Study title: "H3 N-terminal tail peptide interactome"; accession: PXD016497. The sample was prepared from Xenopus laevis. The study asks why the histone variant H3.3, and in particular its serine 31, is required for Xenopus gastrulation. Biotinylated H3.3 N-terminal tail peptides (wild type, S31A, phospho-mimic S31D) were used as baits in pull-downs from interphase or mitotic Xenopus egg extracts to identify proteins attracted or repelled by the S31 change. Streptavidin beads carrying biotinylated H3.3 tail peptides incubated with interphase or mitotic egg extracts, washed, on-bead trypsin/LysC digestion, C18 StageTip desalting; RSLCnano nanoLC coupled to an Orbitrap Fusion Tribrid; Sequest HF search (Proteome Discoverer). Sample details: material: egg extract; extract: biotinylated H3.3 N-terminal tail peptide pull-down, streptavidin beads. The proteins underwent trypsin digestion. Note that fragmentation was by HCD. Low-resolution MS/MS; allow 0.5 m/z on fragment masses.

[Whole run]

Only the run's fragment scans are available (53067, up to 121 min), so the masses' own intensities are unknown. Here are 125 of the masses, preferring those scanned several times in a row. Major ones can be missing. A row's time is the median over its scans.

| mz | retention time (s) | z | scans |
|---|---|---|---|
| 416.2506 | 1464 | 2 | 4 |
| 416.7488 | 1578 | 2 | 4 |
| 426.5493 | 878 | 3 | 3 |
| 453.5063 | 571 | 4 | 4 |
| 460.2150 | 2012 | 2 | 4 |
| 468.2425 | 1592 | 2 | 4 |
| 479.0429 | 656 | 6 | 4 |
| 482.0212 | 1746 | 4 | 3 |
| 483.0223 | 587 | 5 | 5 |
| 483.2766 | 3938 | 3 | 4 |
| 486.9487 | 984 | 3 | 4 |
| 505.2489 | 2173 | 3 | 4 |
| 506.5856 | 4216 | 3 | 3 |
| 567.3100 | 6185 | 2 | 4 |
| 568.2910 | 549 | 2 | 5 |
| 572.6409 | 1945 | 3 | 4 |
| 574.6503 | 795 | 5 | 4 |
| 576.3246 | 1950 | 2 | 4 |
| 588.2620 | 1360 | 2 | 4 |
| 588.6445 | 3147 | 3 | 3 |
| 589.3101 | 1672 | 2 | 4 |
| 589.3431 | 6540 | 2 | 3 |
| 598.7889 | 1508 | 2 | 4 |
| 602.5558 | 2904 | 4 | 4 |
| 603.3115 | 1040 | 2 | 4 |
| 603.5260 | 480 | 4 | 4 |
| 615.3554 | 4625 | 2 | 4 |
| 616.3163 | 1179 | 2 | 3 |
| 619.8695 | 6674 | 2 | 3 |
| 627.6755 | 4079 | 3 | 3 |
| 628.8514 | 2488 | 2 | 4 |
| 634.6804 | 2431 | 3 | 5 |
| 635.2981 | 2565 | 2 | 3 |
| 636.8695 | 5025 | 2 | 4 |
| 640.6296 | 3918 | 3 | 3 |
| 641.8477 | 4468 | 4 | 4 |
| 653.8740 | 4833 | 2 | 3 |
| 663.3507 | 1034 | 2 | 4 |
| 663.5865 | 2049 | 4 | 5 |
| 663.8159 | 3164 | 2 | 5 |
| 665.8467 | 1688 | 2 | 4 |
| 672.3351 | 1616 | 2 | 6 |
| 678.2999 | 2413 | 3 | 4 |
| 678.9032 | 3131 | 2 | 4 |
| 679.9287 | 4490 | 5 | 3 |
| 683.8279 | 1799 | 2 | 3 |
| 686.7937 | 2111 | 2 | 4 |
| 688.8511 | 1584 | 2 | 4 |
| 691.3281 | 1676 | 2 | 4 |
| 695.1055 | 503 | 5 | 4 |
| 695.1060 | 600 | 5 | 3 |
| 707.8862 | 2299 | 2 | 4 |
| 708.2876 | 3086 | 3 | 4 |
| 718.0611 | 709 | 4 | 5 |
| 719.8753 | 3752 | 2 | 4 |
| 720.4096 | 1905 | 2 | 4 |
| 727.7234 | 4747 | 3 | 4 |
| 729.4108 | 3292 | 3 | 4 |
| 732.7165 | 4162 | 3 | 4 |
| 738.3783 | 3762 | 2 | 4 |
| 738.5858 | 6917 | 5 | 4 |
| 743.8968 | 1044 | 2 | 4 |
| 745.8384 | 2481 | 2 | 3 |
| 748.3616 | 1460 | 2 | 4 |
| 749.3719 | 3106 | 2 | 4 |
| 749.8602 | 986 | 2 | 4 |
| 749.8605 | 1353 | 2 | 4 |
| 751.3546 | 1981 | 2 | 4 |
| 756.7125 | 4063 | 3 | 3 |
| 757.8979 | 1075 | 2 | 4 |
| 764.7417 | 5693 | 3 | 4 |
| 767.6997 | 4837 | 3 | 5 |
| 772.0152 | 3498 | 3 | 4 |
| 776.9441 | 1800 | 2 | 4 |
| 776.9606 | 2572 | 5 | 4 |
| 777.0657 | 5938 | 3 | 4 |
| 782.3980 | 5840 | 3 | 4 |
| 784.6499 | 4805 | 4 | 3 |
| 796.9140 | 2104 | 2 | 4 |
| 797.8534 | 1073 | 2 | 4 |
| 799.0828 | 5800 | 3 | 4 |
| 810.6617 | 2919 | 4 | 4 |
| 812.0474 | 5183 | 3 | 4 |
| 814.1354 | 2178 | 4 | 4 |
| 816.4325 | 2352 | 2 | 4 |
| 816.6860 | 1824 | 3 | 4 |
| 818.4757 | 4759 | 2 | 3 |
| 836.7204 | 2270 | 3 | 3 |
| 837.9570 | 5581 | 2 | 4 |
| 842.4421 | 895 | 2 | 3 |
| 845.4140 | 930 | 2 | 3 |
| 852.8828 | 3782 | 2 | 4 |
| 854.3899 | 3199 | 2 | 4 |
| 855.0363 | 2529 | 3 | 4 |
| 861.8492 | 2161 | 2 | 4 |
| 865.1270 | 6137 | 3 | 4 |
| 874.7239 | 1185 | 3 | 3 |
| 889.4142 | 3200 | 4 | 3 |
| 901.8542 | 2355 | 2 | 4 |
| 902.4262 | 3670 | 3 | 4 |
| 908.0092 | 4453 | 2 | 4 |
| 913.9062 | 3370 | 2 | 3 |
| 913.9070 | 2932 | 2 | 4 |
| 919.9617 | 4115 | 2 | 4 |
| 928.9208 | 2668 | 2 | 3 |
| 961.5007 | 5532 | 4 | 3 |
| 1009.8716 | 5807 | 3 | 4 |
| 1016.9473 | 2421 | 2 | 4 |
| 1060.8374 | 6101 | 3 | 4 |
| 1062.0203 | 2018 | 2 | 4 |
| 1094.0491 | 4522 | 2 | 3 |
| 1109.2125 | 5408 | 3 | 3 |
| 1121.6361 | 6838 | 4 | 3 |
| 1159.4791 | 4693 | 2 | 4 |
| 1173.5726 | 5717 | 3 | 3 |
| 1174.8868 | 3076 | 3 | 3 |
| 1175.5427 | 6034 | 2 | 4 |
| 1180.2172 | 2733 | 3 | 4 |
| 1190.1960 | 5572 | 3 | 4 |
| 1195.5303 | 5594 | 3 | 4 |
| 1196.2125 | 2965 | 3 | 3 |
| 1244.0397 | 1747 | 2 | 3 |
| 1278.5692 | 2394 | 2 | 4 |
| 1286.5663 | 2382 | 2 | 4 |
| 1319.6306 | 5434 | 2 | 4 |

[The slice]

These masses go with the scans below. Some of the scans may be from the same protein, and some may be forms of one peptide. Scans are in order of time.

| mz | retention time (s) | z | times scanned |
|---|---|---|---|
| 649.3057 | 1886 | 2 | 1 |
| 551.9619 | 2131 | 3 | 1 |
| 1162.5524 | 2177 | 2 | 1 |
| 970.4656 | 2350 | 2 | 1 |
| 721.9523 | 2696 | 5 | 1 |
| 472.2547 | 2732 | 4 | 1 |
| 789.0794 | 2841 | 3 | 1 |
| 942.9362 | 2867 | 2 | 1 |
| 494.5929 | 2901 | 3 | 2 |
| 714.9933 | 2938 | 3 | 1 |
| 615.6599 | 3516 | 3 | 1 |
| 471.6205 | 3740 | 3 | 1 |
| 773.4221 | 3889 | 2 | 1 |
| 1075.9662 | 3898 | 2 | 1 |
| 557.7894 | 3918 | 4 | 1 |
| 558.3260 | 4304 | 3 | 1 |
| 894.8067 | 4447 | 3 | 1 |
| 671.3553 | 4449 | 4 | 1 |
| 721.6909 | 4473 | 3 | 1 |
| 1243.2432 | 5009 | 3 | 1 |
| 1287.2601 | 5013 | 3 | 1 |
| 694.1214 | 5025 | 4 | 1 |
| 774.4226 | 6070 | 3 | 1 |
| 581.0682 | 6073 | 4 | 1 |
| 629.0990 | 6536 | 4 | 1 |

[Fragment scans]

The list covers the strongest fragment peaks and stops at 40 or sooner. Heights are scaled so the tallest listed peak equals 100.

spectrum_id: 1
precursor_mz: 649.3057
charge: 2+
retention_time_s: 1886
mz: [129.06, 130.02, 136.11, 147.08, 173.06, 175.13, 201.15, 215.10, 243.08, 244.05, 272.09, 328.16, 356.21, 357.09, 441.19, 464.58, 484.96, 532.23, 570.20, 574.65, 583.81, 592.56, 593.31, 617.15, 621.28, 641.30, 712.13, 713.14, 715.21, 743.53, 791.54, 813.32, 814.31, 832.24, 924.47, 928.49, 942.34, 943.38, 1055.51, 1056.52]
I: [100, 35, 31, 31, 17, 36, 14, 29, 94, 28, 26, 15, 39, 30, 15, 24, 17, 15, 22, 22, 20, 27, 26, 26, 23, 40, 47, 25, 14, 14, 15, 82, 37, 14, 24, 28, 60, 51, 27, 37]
Likeliest peptide: (+42.01)-AELETAAEHER (prob. 0.99)
Source protein: Exocyst complex component (exoc6b.S, A0A8J0U7I9)
Annotation: 243.08 b_2, 813.32 y_7, 942.34 y_8, 712.13 y_6, 641.30 y_5, 356.21 b_3, 814.31 y_7 M+1, 175.13 y_1, 215.10 a_2, 1055.51 y_9, 713.14 y_6 M+1, 924.47 y_8-H2O, 570.20 y_4, 583.81 y_10-H2O++, 441.19 y_3, 328.16 a_3

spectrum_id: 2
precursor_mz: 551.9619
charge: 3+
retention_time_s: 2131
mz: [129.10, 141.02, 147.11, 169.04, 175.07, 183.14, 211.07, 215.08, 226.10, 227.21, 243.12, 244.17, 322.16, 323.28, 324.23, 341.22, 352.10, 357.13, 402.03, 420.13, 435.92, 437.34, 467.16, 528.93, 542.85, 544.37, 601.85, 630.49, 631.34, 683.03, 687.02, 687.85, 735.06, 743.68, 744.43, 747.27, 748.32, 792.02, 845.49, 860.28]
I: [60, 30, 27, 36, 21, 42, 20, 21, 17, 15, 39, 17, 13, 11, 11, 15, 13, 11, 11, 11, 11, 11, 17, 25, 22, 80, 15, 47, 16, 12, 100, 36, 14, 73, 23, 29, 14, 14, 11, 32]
Likeliest peptide: APLLGDGPRPFNQSGK (prob. 0.99)
Source protein: pre-mRNA 3' end processing protein WDR33 (wdr33.L, A0A1L8GAN7)
Annotation: 687.02 y_13++, 544.37 y_10++, 743.68 y_14++, 129.10 y_1-H2O, 630.49 y_12++, 169.04 b_2, 141.02 a_2, 147.11 y_1, 467.16 y_8++, 601.85 y_11++, 792.02 y_15++

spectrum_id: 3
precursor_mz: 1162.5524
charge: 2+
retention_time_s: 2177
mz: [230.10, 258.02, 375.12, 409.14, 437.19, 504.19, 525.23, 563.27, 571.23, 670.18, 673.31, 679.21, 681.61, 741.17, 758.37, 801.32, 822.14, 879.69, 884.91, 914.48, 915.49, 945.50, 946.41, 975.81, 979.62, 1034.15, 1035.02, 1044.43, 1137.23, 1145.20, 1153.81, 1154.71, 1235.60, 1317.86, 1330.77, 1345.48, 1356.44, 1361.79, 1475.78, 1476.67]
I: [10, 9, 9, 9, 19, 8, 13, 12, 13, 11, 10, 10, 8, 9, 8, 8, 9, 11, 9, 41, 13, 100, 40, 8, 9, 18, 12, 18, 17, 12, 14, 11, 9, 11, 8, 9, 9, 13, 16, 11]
Likeliest peptide: QEPVANGAGNGDAVVPTNEEVEK (prob. 0.90)
Source protein: Nuclear autoantigenic sperm protein (XELAEV_18023070mg, A0A974D3F5)
Annotation: 945.50 y_8, 946.41 y_8 M+1, 437.19 b_4-NH3, 1034.15 y_21++, 1044.43 y_9, 1153.81 precursor-H2O++, 525.23 b_5, 679.21 b_7-NH3, 230.10 a_2, 375.12 y_3, 258.02 b_2, 504.19 y_4

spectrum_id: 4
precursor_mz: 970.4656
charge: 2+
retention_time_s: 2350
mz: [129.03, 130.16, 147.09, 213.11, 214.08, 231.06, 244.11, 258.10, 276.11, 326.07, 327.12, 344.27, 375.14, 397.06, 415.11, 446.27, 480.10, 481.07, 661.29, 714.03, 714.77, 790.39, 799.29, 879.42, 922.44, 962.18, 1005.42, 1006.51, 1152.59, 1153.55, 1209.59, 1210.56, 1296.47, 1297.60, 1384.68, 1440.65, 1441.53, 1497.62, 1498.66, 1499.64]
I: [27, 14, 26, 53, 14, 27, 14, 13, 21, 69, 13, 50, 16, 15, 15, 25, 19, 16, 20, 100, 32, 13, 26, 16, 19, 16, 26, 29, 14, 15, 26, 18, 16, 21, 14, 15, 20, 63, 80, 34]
Likeliest peptide: ETLVGGSSGFSQENTAVEK (prob. 0.99)
Source protein: Nuclear autoantigenic sperm protein (XELAEV_18023070mg, A0A974D3F5)
Annotation: 326.07 b_3-H2O, 1497.62 y_15, 213.11 b_2-H2O, 344.27 b_3, 129.03 y_1-H2O, 231.06 b_2, 147.09 y_1, 1209.59 y_11, 1005.42 y_9, 446.27 y_4, 276.11 y_2, 661.29 y_6, 1210.56 y_11 M+1, 375.14 y_3, 1296.47 y_12, 1440.65 y_14, 1152.59 y_10, 790.39 y_7, 258.10 y_2-H2O

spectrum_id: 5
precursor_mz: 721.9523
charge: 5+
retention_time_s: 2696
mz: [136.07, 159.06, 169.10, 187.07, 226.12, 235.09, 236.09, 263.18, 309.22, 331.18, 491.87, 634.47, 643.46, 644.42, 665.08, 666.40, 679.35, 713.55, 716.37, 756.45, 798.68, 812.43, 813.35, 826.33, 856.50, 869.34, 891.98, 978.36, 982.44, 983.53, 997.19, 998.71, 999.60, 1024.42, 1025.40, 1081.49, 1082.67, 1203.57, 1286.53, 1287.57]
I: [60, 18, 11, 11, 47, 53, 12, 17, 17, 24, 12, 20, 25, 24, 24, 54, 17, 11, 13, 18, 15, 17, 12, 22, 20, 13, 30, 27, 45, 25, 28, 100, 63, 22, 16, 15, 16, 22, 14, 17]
Likeliest peptide: YVGGSDRDQPPNPQVPASQCNQWVGITHKDVGR (prob. 0.90)
Source protein: LOC733268 protein (LOC733268, Q4V7H4)
Annotation: 998.71 y_18++, 136.07 imm Y, 666.40 y_18+++, 235.09 a_2, 982.44 y_9, 978.36 b_9, 983.53 y_9 M+1, 331.18 y_3, 634.47 y_11++, 159.06 imm W, 756.45 b_14++, 812.43 y_7, 263.18 b_2, 1081.49 y_10, 1286.53 b_12, 491.87 y_9++

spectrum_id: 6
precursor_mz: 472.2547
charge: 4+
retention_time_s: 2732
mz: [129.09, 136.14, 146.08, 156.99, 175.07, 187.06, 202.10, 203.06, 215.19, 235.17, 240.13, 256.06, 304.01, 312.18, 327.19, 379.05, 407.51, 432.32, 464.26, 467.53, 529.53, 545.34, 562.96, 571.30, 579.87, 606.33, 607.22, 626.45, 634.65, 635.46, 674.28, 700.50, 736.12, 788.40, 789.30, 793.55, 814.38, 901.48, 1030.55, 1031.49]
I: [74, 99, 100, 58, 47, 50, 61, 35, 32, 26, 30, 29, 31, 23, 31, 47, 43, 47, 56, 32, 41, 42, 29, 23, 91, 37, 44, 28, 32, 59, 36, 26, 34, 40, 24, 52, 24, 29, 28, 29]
Likeliest peptide: SNVDALQKEINELKER (prob. 0.99)
Source protein: GB1/RHD3-type G domain-containing protein (Q6DCG7)
Annotation: 579.87 y_9++, 202.10 b_2, 793.55 y_13++, 432.32 y_3, 175.07 y_1, 607.22 b_11++, 545.34 y_4, 529.53 y_13+++, 788.40 y_6, 674.28 y_5, 736.12 y_12++, 304.01 y_2, 901.48 y_7, 1030.55 y_8, 700.50 y_11++, 789.30 y_6 M+1

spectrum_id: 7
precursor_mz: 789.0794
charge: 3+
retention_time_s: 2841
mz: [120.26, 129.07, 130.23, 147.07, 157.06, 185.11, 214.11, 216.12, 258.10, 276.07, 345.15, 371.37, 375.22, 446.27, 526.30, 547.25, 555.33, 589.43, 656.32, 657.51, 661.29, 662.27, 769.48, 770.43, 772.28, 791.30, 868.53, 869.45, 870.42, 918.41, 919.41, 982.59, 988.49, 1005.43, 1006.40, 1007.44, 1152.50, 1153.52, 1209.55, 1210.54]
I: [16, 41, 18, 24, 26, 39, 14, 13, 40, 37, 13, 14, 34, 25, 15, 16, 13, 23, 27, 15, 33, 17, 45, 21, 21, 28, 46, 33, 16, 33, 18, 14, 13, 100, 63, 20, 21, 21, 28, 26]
Relative to scan 4, the neutral mass is about 425.30 Da heavier. The peaks in common include that scan's y_1, y_2, y_3, y_4, y_6, y_9, y_10 and y_11. Moved by the same mass: scan 4's b_2 to 656.32 (b_6 here), b_3 to 769.48 (b_7 here).
Likeliest peptide: IALKETLVGGSSGFSQENTAVEK (prob. 0.99)
Source protein: Nuclear autoantigenic sperm protein (XELAEV_18023070mg, A0A974D3F5)
Annotation: 1005.43 y_9, 1006.40 y_9 M+1, 868.53 b_8, 769.48 b_7, 129.07 y_1-H2O, 258.10 y_2-H2O, 185.11 b_2, 276.07 y_2, 375.22 y_3, 918.41 y_8, 661.29 y_6, 869.45 b_8 M+1, 1209.55 y_11, 656.32 b_6, 157.06 a_2, 1210.54 y_11 M+1, 446.27 y_4, 147.07 y_1, 772.28 y_7-H2O, 770.43 b_7 M+1, 1152.50 y_10, 919.41 y_8 M+1, 662.27 y_6 M+1, 547.25 y_5, 526.30 b_11-H2O++, 214.11 b_4++, 982.59 b_10, 988.49 y_9-NH3, 555.33 b_5

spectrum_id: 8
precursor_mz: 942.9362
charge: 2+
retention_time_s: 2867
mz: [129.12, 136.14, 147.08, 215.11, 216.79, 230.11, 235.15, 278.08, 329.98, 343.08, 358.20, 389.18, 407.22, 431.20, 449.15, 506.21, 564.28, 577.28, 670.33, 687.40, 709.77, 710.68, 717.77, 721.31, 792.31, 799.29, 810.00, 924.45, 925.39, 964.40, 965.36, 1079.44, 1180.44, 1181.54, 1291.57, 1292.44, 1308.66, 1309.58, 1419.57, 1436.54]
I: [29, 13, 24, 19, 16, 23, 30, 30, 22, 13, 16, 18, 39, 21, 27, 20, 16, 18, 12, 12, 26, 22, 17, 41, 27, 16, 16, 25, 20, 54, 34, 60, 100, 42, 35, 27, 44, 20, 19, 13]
Likeliest peptide: FSLTQQTDGDASQVEMK (prob. 0.99)
Source protein: Transferrin receptor protein 1 (tfrc.L, A0A1L8G9X7)
Annotation: 1180.44 y_11, 1079.44 y_10, 964.40 y_9, 1308.66 y_12, 1181.54 y_11 M+1, 721.31 y_6, 407.22 y_3, 965.36 y_9 M+1, 235.15 b_2, 278.08 y_2, 129.12 y_1-H2O, 792.31 y_7, 449.15 b_4, 709.77 y_13-H2O++, 147.08 y_1, 431.20 b_4-H2O, 506.21 y_4, 1309.58 y_12 M+1, 1419.57 y_13-NH3, 389.18 y_3-H2O, 577.28 b_5, 1436.54 y_13, 687.40 b_6-H2O

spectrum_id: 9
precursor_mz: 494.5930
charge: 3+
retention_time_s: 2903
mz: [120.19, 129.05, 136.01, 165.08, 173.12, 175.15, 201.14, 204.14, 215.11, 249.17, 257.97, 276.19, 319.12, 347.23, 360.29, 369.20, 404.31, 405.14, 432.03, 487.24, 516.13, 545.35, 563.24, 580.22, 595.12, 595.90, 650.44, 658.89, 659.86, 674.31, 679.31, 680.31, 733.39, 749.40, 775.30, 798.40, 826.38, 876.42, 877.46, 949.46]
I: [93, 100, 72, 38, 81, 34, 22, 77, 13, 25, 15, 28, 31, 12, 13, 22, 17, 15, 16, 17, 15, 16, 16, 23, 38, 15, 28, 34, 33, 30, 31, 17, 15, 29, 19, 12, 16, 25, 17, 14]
Likeliest peptide: FQQEFKELLDGK (prob. 0.99)
Source protein: GB1/RHD3-type G domain-containing protein (Q6DCG7)
Annotation: 129.05 y_1-H2O, 120.19 imm F, 204.14 y_2, 319.12 y_3, 674.31 y_6, 276.19 b_2, 404.31 b_3, 545.35 y_5, 516.13 b_4-NH3, 949.46 y_8, 360.29 y_9+++

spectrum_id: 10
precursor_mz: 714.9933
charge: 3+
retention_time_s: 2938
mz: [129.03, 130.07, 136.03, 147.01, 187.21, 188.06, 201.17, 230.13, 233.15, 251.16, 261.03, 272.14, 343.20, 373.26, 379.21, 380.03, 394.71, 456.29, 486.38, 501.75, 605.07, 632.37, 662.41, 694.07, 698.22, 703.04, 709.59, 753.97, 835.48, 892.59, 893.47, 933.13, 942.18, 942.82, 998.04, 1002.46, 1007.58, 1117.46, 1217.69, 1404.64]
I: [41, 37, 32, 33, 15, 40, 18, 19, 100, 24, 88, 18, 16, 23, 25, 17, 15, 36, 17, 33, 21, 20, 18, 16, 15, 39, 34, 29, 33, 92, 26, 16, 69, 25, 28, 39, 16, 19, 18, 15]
Likeliest peptide: MEVDYTSTVDQRLPECEK (prob. 0.90)
Source protein: a variant or close relative of 26S proteasome non-ATPase regulatory subunit 12 (Psmd12, Q7ZTL2)
Annotation: 233.15 a_2, 892.59 y_15++, 261.03 b_2, 942.18 y_16++, 129.03 y_1-H2O, 1002.46 y_8, 703.04 y_12++, 501.75 y_8++, 147.01 y_1, 136.03 imm Y, 379.21 y_3, 373.26 y_9+++, 605.07 y_5, 1117.46 y_9, 933.13 y_16-H2O++, 1404.64 y_12

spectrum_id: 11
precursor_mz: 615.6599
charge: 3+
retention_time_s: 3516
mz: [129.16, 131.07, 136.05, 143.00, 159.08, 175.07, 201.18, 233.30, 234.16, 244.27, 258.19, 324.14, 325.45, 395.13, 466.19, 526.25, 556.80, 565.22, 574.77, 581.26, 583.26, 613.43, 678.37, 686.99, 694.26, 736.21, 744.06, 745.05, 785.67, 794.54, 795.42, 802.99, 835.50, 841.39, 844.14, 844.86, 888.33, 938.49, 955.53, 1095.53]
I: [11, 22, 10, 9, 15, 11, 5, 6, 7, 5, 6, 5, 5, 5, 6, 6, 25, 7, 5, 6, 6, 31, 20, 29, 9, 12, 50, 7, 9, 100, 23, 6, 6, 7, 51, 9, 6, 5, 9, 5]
Likeliest peptide: SAVTNFIGRYPLSYTR (prob. 0.99)
Source protein: Transferrin receptor protein 1 (tfrc.L, A0A1L8G9X7)
Annotation: 794.54 y_13++, 844.14 y_14++, 744.06 y_12++, 613.43 y_10++, 686.99 y_11++, 556.80 y_9++, 131.07 a_2, 159.08 b_2, 736.21 y_6, 175.07 y_1, 136.05 imm Y, 785.67 b_14++ or y_13-H2O++, 526.25 y_4, 1095.53 y_9-NH3

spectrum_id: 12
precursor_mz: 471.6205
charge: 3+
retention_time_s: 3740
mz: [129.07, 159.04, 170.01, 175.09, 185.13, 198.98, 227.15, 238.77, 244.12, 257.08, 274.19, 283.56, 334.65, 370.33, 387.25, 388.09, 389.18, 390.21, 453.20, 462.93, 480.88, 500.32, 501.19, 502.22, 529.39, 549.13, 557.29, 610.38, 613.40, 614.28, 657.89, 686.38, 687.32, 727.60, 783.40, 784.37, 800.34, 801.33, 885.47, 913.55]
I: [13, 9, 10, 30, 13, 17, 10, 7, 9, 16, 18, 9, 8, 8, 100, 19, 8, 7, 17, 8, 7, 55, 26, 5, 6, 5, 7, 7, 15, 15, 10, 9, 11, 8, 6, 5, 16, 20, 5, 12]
Likeliest peptide: KIDLSENLILVR (prob. 0.99)
Source protein: Transferrin receptor protein 1 (tfrc.L, A0A1L8G9X7)
Annotation: 387.25 y_3, 500.32 y_4, 175.09 y_1, 388.09 y_3 M+1, 274.19 y_2, 453.20 b_4-NH3, 257.08 y_2-NH3, 800.34 b_7, 613.40 y_5, 913.55 b_8, 686.38 b_6, 334.65 b_6-H2O++, 727.60 y_6, 557.29 b_5, 783.40 b_7-NH3

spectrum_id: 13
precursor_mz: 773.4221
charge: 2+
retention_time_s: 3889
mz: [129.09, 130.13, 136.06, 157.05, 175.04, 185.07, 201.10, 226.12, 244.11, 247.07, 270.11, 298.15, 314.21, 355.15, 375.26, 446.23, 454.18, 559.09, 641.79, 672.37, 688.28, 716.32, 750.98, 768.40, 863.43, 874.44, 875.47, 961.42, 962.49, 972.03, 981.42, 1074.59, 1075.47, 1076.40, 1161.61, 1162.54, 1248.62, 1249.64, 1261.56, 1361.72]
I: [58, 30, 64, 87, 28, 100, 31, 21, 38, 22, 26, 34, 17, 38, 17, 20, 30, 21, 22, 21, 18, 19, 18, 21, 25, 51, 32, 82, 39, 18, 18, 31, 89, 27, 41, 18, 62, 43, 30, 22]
Likeliest peptide: AILSSLSGEELAEVK (prob. 0.99)
Source protein: Protein FAM114A2 (XELAEV_18019985mg, A0A974D6Y5)
Annotation: 185.07 b_2, 157.05 a_2, 961.42 y_9, 1248.62 y_12, 129.09 y_1-H2O, 874.44 y_8, 1249.64 y_12 M+1, 1161.61 y_11, 962.49 y_9 M+1, 298.15 b_3, 875.47 y_8 M+1, 1074.59 y_10, 454.18 b_5-H2O, 270.11 a_3, 1361.72 y_13, 672.37 b_7, 446.23 y_4, 688.28 y_6, 1162.54 y_11 M+1, 375.26 y_3

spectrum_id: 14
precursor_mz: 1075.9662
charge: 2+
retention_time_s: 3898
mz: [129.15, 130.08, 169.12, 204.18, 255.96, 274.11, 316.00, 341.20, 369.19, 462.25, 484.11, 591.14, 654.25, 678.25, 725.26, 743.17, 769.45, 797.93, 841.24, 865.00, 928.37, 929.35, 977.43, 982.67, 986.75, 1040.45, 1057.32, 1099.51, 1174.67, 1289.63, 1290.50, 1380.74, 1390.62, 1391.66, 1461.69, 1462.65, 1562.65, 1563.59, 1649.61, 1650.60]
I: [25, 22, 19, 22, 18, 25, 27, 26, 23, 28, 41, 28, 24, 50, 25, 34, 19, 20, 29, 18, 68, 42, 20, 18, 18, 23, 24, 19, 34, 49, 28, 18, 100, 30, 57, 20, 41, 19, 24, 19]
Likeliest peptide: EGSLDSTATDVFSYSEEGEK (prob. 0.99)
Source protein: 26S proteasome non-ATPase regulatory subunit 12 (Psmd12, Q7ZTL2)
Annotation: 1390.62 y_12, 928.37 y_8, 1461.69 y_13, 678.25 y_6, 1289.63 y_11, 929.35 y_8 M+1, 484.11 b_5-H2O, 1562.65 y_14, 743.17 b_8-H2O, 1174.67 y_10, 1391.66 y_12 M+1, 841.24 y_7, 1290.50 y_11 M+1, 591.14 y_5, 462.25 y_4, 129.15 y_1-H2O, 274.11 b_3, 1649.61 y_15, 369.19 b_4-H2O, 1462.65 y_13 M+1, 977.43 b_10, 169.12 b_2-H2O, 1563.59 y_14 M+1, 1650.60 y_15 M+1, 255.96 b_3-H2O

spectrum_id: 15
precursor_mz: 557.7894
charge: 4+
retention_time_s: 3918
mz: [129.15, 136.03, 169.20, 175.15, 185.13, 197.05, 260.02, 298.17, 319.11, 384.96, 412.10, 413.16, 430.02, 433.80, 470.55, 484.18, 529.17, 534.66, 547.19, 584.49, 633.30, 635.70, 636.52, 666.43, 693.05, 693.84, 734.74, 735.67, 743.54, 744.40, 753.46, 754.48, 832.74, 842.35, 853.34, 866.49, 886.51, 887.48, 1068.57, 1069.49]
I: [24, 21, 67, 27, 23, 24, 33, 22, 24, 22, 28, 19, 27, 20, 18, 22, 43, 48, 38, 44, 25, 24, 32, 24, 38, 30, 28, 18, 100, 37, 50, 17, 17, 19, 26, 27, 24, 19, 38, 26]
Likeliest peptide: SGDSTVPVTNCVSDISHLIRK (prob. 0.99)
Source protein: Nuclear autoantigenic sperm protein (XELAEV_18023070mg, A0A974D3F5)
Annotation: 743.54 y_13++, 753.46 y_6, 584.49 y_10++, 693.05 y_12++, 547.19 b_6, 1068.57 y_9, 260.02 b_3, 430.02 b_5-H2O, 866.49 y_7, 1069.49 y_9 M+1, 319.11 a_4, 666.43 y_5, 635.70 y_11++, 129.15 y_1-H2O, 433.80 y_7++, 754.48 y_6 M+1

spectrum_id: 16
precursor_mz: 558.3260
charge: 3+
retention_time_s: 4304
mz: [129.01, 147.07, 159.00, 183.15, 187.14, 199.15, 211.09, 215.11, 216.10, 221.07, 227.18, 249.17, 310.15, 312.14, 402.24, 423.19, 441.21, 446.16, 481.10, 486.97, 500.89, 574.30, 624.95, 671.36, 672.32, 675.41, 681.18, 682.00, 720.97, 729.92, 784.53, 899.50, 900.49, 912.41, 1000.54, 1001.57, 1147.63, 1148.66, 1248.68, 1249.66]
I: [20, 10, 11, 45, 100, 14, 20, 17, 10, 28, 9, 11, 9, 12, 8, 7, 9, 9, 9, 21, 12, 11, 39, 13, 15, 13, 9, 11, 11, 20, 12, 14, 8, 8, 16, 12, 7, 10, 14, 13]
Likeliest peptide: TIPLTFTDIIRPGTK (prob. 0.99)
Source protein: J domain-containing protein (XELAEV_18018953mg, A0A974DFX5)
Annotation: 187.14 a_2, 624.95 y_11++, 486.97 y_13+++, 729.92 y_13++, 215.11 b_2, 1000.54 y_9, 672.32 y_12-H2O++, 899.50 y_8, 1248.68 y_11, 1249.66 y_11 M+1, 671.36 y_6, 784.53 y_7, 500.89 y_9++, 312.14 b_3, 1001.57 y_9 M+1, 574.30 y_10++, 720.97 y_13-H2O++, 147.07 y_1, 441.21 y_8-H2O++, 681.18 y_12++, 402.24 y_4, 900.49 y_8 M+1, 1147.63 y_10

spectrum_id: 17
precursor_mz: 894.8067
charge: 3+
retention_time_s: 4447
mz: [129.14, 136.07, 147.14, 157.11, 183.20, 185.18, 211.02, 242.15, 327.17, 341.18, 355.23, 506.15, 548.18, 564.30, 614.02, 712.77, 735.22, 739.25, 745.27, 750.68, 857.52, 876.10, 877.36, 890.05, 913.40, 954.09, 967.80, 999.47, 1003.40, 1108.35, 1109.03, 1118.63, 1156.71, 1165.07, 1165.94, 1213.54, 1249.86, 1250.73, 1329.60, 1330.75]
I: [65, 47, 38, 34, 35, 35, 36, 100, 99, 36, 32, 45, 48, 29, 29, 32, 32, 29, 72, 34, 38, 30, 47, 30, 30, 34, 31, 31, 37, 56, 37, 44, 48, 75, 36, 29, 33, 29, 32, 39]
Likeliest peptide: LAGIINFQRPKDPNDLLNDWSQK (prob. 0.99)
Source protein: 26S proteasome non-ATPase regulatory subunit 12 (Psmd12, Q7ZTL2)
Annotation: 242.15 b_3, 1165.07 y_19++, 129.14 y_1-H2O, 1108.35 y_18++, 548.18 y_4, 1118.63 y_9, 147.14 y_1, 857.52 b_8, 1003.40 y_8, 185.18 b_2, 157.11 a_2, 1249.86 y_21++, 355.23 b_4, 712.77 b_19+++, 1329.60 y_11, 913.40 y_15++, 564.30 b_6-H2O, 739.25 y_18+++

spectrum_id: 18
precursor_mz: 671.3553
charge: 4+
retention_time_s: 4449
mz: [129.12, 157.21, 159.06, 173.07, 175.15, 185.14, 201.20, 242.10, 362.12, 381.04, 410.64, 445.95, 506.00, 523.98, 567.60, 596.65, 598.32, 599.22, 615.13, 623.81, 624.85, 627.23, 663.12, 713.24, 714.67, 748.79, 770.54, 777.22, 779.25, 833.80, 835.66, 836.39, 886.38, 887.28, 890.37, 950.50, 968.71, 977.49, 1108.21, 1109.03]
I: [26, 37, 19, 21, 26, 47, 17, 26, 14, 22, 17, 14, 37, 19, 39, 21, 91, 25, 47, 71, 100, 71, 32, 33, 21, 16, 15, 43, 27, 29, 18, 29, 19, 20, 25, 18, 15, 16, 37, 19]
Same neutral mass as scan 17, at another charge and at about the same time. The peaks in common include that scan's b_2, b_3 and y_18++.
Likeliest peptide: LAGIINFQRPKDPNDLLNDWSQK (prob. 0.90)
Source protein: 26S proteasome non-ATPase regulatory subunit 12 (Psmd12, Q7ZTL2)
Annotation: 598.32 b_16+++, 185.14 b_2, 777.22 y_6, 1108.21 y_18++, 157.21 a_2, 663.12 y_5, 242.10 b_3, 129.12 y_1-H2O, 890.37 y_7, 159.06 imm W, 835.66 y_14++, 977.49 y_16++, 362.12 y_3, 445.95 y_7++ or b_12-H2O+++

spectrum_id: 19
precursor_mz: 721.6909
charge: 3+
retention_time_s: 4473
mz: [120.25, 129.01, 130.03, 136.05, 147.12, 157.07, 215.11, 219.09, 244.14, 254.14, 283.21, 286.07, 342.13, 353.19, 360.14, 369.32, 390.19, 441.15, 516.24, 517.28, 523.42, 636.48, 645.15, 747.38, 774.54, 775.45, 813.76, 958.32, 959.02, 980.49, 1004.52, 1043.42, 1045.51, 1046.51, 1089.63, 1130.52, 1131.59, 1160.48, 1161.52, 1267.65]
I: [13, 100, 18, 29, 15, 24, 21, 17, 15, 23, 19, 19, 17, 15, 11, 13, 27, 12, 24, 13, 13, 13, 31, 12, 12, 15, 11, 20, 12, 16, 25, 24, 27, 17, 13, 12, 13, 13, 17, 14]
Likeliest peptide: no confident match

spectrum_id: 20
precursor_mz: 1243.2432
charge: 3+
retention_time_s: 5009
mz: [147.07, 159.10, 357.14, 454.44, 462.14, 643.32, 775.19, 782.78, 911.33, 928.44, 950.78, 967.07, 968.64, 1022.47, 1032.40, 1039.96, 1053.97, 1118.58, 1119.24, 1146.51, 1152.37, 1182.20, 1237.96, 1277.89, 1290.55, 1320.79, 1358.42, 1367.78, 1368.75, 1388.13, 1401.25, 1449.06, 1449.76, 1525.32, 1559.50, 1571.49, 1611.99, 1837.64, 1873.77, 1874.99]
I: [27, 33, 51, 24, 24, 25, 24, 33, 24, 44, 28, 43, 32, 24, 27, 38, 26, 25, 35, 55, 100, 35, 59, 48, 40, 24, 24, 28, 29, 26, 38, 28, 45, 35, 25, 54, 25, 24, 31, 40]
Likeliest peptide: WSTLVEDYGKELREGSLDSTATDVFSYSEEGEK (prob. 0.90)
Source protein: 26S proteasome non-ATPase regulatory subunit 12 (Psmd12, Q7ZTL2)
Annotation: 1152.37 y_31+++, 1571.49 y_28++, 357.14 b_3-H2O, 1277.89 b_23++, 928.44 y_8, 1290.55 b_11-H2O, 1039.96 b_18++, 159.10 imm W, 1367.78 y_25++, 1449.06 y_26++, 147.07 y_1, 1611.99 y_29-H2O++, 1118.58 y_30+++, 462.14 y_4, 911.33 y_8-NH3

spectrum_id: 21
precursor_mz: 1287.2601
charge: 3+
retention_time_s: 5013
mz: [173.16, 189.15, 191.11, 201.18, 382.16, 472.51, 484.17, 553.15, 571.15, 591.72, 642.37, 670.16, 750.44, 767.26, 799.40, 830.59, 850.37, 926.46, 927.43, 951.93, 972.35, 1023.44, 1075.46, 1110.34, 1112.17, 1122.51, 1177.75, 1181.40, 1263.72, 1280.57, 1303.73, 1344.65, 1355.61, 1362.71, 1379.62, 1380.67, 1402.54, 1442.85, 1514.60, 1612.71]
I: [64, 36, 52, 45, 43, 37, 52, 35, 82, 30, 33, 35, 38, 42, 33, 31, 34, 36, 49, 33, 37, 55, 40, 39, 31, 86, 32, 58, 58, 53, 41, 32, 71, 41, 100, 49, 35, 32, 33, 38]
Likeliest peptide: QEPVANGAGNGDAVVPTNEEVEKAEEVSMETATVESTA (prob. 0.60) or anything else (prob. 0.40)
Source protein: Nuclear autoantigenic sperm protein (XELAEV_18023070mg, A0A974D3F5), if the peptide is right
Annotation: 1379.62 b_15, 1181.40 b_13, 1280.57 b_14, 191.11 y_2, 1380.67 b_15 M+1, 767.26 b_8, 1110.34 b_12

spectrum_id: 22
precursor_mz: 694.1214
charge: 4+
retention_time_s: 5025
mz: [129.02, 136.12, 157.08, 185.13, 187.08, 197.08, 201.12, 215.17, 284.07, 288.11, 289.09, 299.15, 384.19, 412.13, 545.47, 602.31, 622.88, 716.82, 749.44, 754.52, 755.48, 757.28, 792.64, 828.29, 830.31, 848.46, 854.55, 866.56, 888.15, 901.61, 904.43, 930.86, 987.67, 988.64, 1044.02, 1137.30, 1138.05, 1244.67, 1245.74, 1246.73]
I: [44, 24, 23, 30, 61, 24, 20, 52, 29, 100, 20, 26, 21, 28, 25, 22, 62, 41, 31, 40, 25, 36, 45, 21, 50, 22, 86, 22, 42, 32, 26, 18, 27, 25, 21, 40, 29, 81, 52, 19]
Likeliest peptide: ITFPKEGDETPSNIPADIVFVLKDK (prob. 0.90)
Source protein: J domain-containing protein (XELAEV_18018953mg, A0A974DFX5)
Annotation: 1244.67 y_11, 622.88 y_11++, 187.08 a_2, 215.17 b_2, 1245.74 y_11 M+1, 129.02 y_1-H2O, 749.44 y_6, 197.08 b_2-H2O, 602.31 y_5, 848.46 y_7, 828.29 y_15++

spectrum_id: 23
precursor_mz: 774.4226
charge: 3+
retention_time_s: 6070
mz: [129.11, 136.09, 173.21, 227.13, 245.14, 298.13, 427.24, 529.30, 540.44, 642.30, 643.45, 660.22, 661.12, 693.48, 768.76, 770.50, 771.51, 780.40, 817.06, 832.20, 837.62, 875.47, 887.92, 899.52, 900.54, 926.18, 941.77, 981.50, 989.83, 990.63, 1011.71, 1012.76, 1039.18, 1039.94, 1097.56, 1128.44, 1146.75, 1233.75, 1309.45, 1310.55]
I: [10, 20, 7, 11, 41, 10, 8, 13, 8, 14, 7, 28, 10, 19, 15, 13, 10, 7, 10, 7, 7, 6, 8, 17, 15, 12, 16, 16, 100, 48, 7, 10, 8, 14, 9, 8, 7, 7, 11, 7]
Likeliest peptide: EDVPSERYLGYLEQLLRLK (prob. 0.90)
Source protein: Alpha-S1-casein (CSN1S1, P02662, Bos taurus), a common contaminant
Annotation: 989.83 y_16++, 245.14 b_2, 660.22 y_16+++, 136.09 imm Y, 899.52 y_7, 768.76 precursor-H2O+++, 642.30 y_5, 529.30 y_4, 770.50 y_6, 1309.45 b_11, 227.13 b_2-H2O, 1012.76 y_8, 129.11 y_1-H2O, 887.92 b_15-H2O++, 1039.18 y_17++, 1128.44 b_10-H2O, 1146.75 b_10, 643.45 y_5 M+1, 1310.55 b_11 M+1

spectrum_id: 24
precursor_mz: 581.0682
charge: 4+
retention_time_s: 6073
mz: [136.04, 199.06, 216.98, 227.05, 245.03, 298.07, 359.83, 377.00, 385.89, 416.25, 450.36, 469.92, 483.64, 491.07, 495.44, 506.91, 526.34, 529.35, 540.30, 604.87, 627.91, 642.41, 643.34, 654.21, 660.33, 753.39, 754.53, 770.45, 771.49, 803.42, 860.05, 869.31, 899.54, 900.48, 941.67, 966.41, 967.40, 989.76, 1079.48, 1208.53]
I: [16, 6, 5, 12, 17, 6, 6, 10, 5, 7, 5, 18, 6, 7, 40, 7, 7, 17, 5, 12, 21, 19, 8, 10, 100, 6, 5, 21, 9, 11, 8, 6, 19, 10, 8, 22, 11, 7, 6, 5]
Same neutral mass as scan 23, in a different charge state and at about the same time. Recurring here: scan 23's b_2, y_4, y_5, y_6, y_7, y_16++ and y_16+++.
Likeliest peptide: EDVPSERYLGYLEQLLRLK (prob. 0.99)
Source protein: Alpha-S1-casein (CSN1S1, P02662, Bos taurus), a common contaminant
Annotation: 660.33 y_16+++, 770.45 y_6, 627.91 y_15+++, 642.41 y_5, 899.54 y_7, 529.35 y_4, 245.03 b_2, 136.04 imm Y, 227.05 b_2-H2O, 900.48 y_7 M+1, 771.49 y_6 M+1, 643.34 y_5 M+1, 506.91 y_8++, 416.25 y_3, 989.76 y_16++, 753.39 y_6-NH3, 216.98 a_2, 385.89 y_6++, 450.36 y_7++

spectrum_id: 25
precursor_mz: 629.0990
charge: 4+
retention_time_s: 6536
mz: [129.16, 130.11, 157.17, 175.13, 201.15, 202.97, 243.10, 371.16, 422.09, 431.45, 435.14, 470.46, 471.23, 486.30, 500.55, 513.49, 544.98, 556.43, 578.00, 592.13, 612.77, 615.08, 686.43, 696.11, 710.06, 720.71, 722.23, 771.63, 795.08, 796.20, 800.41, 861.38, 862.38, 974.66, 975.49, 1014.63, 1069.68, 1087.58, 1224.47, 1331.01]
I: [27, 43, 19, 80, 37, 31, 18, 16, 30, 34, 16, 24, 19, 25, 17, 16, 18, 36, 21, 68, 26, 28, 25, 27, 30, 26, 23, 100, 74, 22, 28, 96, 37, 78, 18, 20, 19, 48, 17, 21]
Likeliest peptide: MAGEGRLQEVIEILLSLEKQTR (prob. 0.90)
Source protein: 26S proteasome non-ATPase regulatory subunit 12 (Psmd12, Q7ZTL2)
Annotation: 771.63 y_13++, 861.38 y_7, 175.13 y_1, 974.66 y_8, 795.08 y_21+++, 1087.58 y_9, 862.38 y_7 M+1, 431.45 y_7++, 202.97 b_2, 422.09 b_8++, 722.23 y_12++, 1069.68 y_9-H2O, 157.17 y_1-H2O, 975.49 y_8 M+1, 371.16 b_4-H2O

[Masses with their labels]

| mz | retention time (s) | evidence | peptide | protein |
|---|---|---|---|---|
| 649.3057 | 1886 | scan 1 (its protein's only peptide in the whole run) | (+42.01)-AELETAAEHER | exoc6b.S (rests on one peptide) |
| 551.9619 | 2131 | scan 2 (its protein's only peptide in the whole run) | APLLGDGPRPFNQSGK | wdr33.L (rests on one peptide) |
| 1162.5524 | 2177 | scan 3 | QEPVANGAGNGDAVVPTNEEVEK | Nuclear autoantigenic sperm protein (A0A974D3F5) |
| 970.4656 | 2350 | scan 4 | ETLVGGSSGFSQENTAVEK | Nuclear autoantigenic sperm protein (A0A974D3F5) |
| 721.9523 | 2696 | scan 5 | YVGGSDRDQPPNPQVPASQCNQWVGITHKDVGR | LOC733268 protein (Q4V7H4) |
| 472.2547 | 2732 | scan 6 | SNVDALQKEINELKER | GB1/RHD3-type G domain-containing protein (Q6DCG7) |
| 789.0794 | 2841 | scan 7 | IALKETLVGGSSGFSQENTAVEK | Nuclear autoantigenic sperm protein (A0A974D3F5) |
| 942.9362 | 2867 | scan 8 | FSLTQQTDGDASQVEMK | tfrc.L |
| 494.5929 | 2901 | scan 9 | FQQEFKELLDGK | GB1/RHD3-type G domain-containing protein (Q6DCG7) |
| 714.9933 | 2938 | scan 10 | MEVDYTSTVDQRLPECEK | a variant or close relative of Psmd12 |
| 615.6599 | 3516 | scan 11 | SAVTNFIGRYPLSYTR | tfrc.L |
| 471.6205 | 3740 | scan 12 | KIDLSENLILVR | tfrc.L |
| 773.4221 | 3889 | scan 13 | AILSSLSGEELAEVK | Protein FAM114A2 (A0A974D6Y5) |
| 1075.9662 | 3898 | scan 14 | EGSLDSTATDVFSYSEEGEK | Psmd12 |
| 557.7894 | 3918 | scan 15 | SGDSTVPVTNCVSDISHLIRK | Nuclear autoantigenic sperm protein (A0A974D3F5) |
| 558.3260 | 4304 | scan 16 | TIPLTFTDIIRPGTK | J domain-containing protein (A0A974DFX5) |
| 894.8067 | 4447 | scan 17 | LAGIINFQRPKDPNDLLNDWSQK | Psmd12 |
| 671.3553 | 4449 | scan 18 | LAGIINFQRPKDPNDLLNDWSQK | Psmd12 |
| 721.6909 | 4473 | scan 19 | unknown | - |
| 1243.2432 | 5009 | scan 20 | WSTLVEDYGKELREGSLDSTATDVFSYSEEGEK | Psmd12 |
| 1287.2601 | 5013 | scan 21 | QEPVANGAGNGDAVVPTNEEVEKAEEVSMETATVESTA (uncertain) | Nuclear autoantigenic sperm protein (A0A974D3F5), if the peptide is right |
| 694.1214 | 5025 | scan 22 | ITFPKEGDETPSNIPADIVFVLKDK | J domain-containing protein (A0A974DFX5) |
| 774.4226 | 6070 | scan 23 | EDVPSERYLGYLEQLLRLK | CSN1S1 of Bos taurus, a contaminant |
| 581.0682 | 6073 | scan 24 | EDVPSERYLGYLEQLLRLK | CSN1S1 of Bos taurus, a contaminant |
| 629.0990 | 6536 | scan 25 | MAGEGRLQEVIEILLSLEKQTR | Psmd12 |

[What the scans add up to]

- Scans 3, 4, 7 and 15: 4 peptides of Nuclear autoantigenic sperm protein (XELAEV_18023070mg, A0A974D3F5). These scans cover residues 491-534 and 554-576 of its 591 residues. Scan 21 may belong here too.
- Scans 6 and 9: 2 peptides of GB1/RHD3-type G domain-containing protein (Q6DCG7). These scans cover residues 380-391 and 567-582 of its 587 residues.
- Scans 8, 11 and 12: 3 peptides of Transferrin receptor protein 1 (tfrc.L, A0A1L8G9X7). These scans cover residues 6-38 and 253-264 of its 775 residues.
- Scans 10, 14, 17, 18, 20 and 25: 5 peptides of 26S proteasome non-ATPase regulatory subunit 12 (Psmd12, Q7ZTL2) or of its close relatives.
- Scans 16 and 22: 2 peptides of J domain-containing protein (XELAEV_18018953mg, A0A974DFX5). These scans cover residues 225-249 and 287-301 of its 347 residues.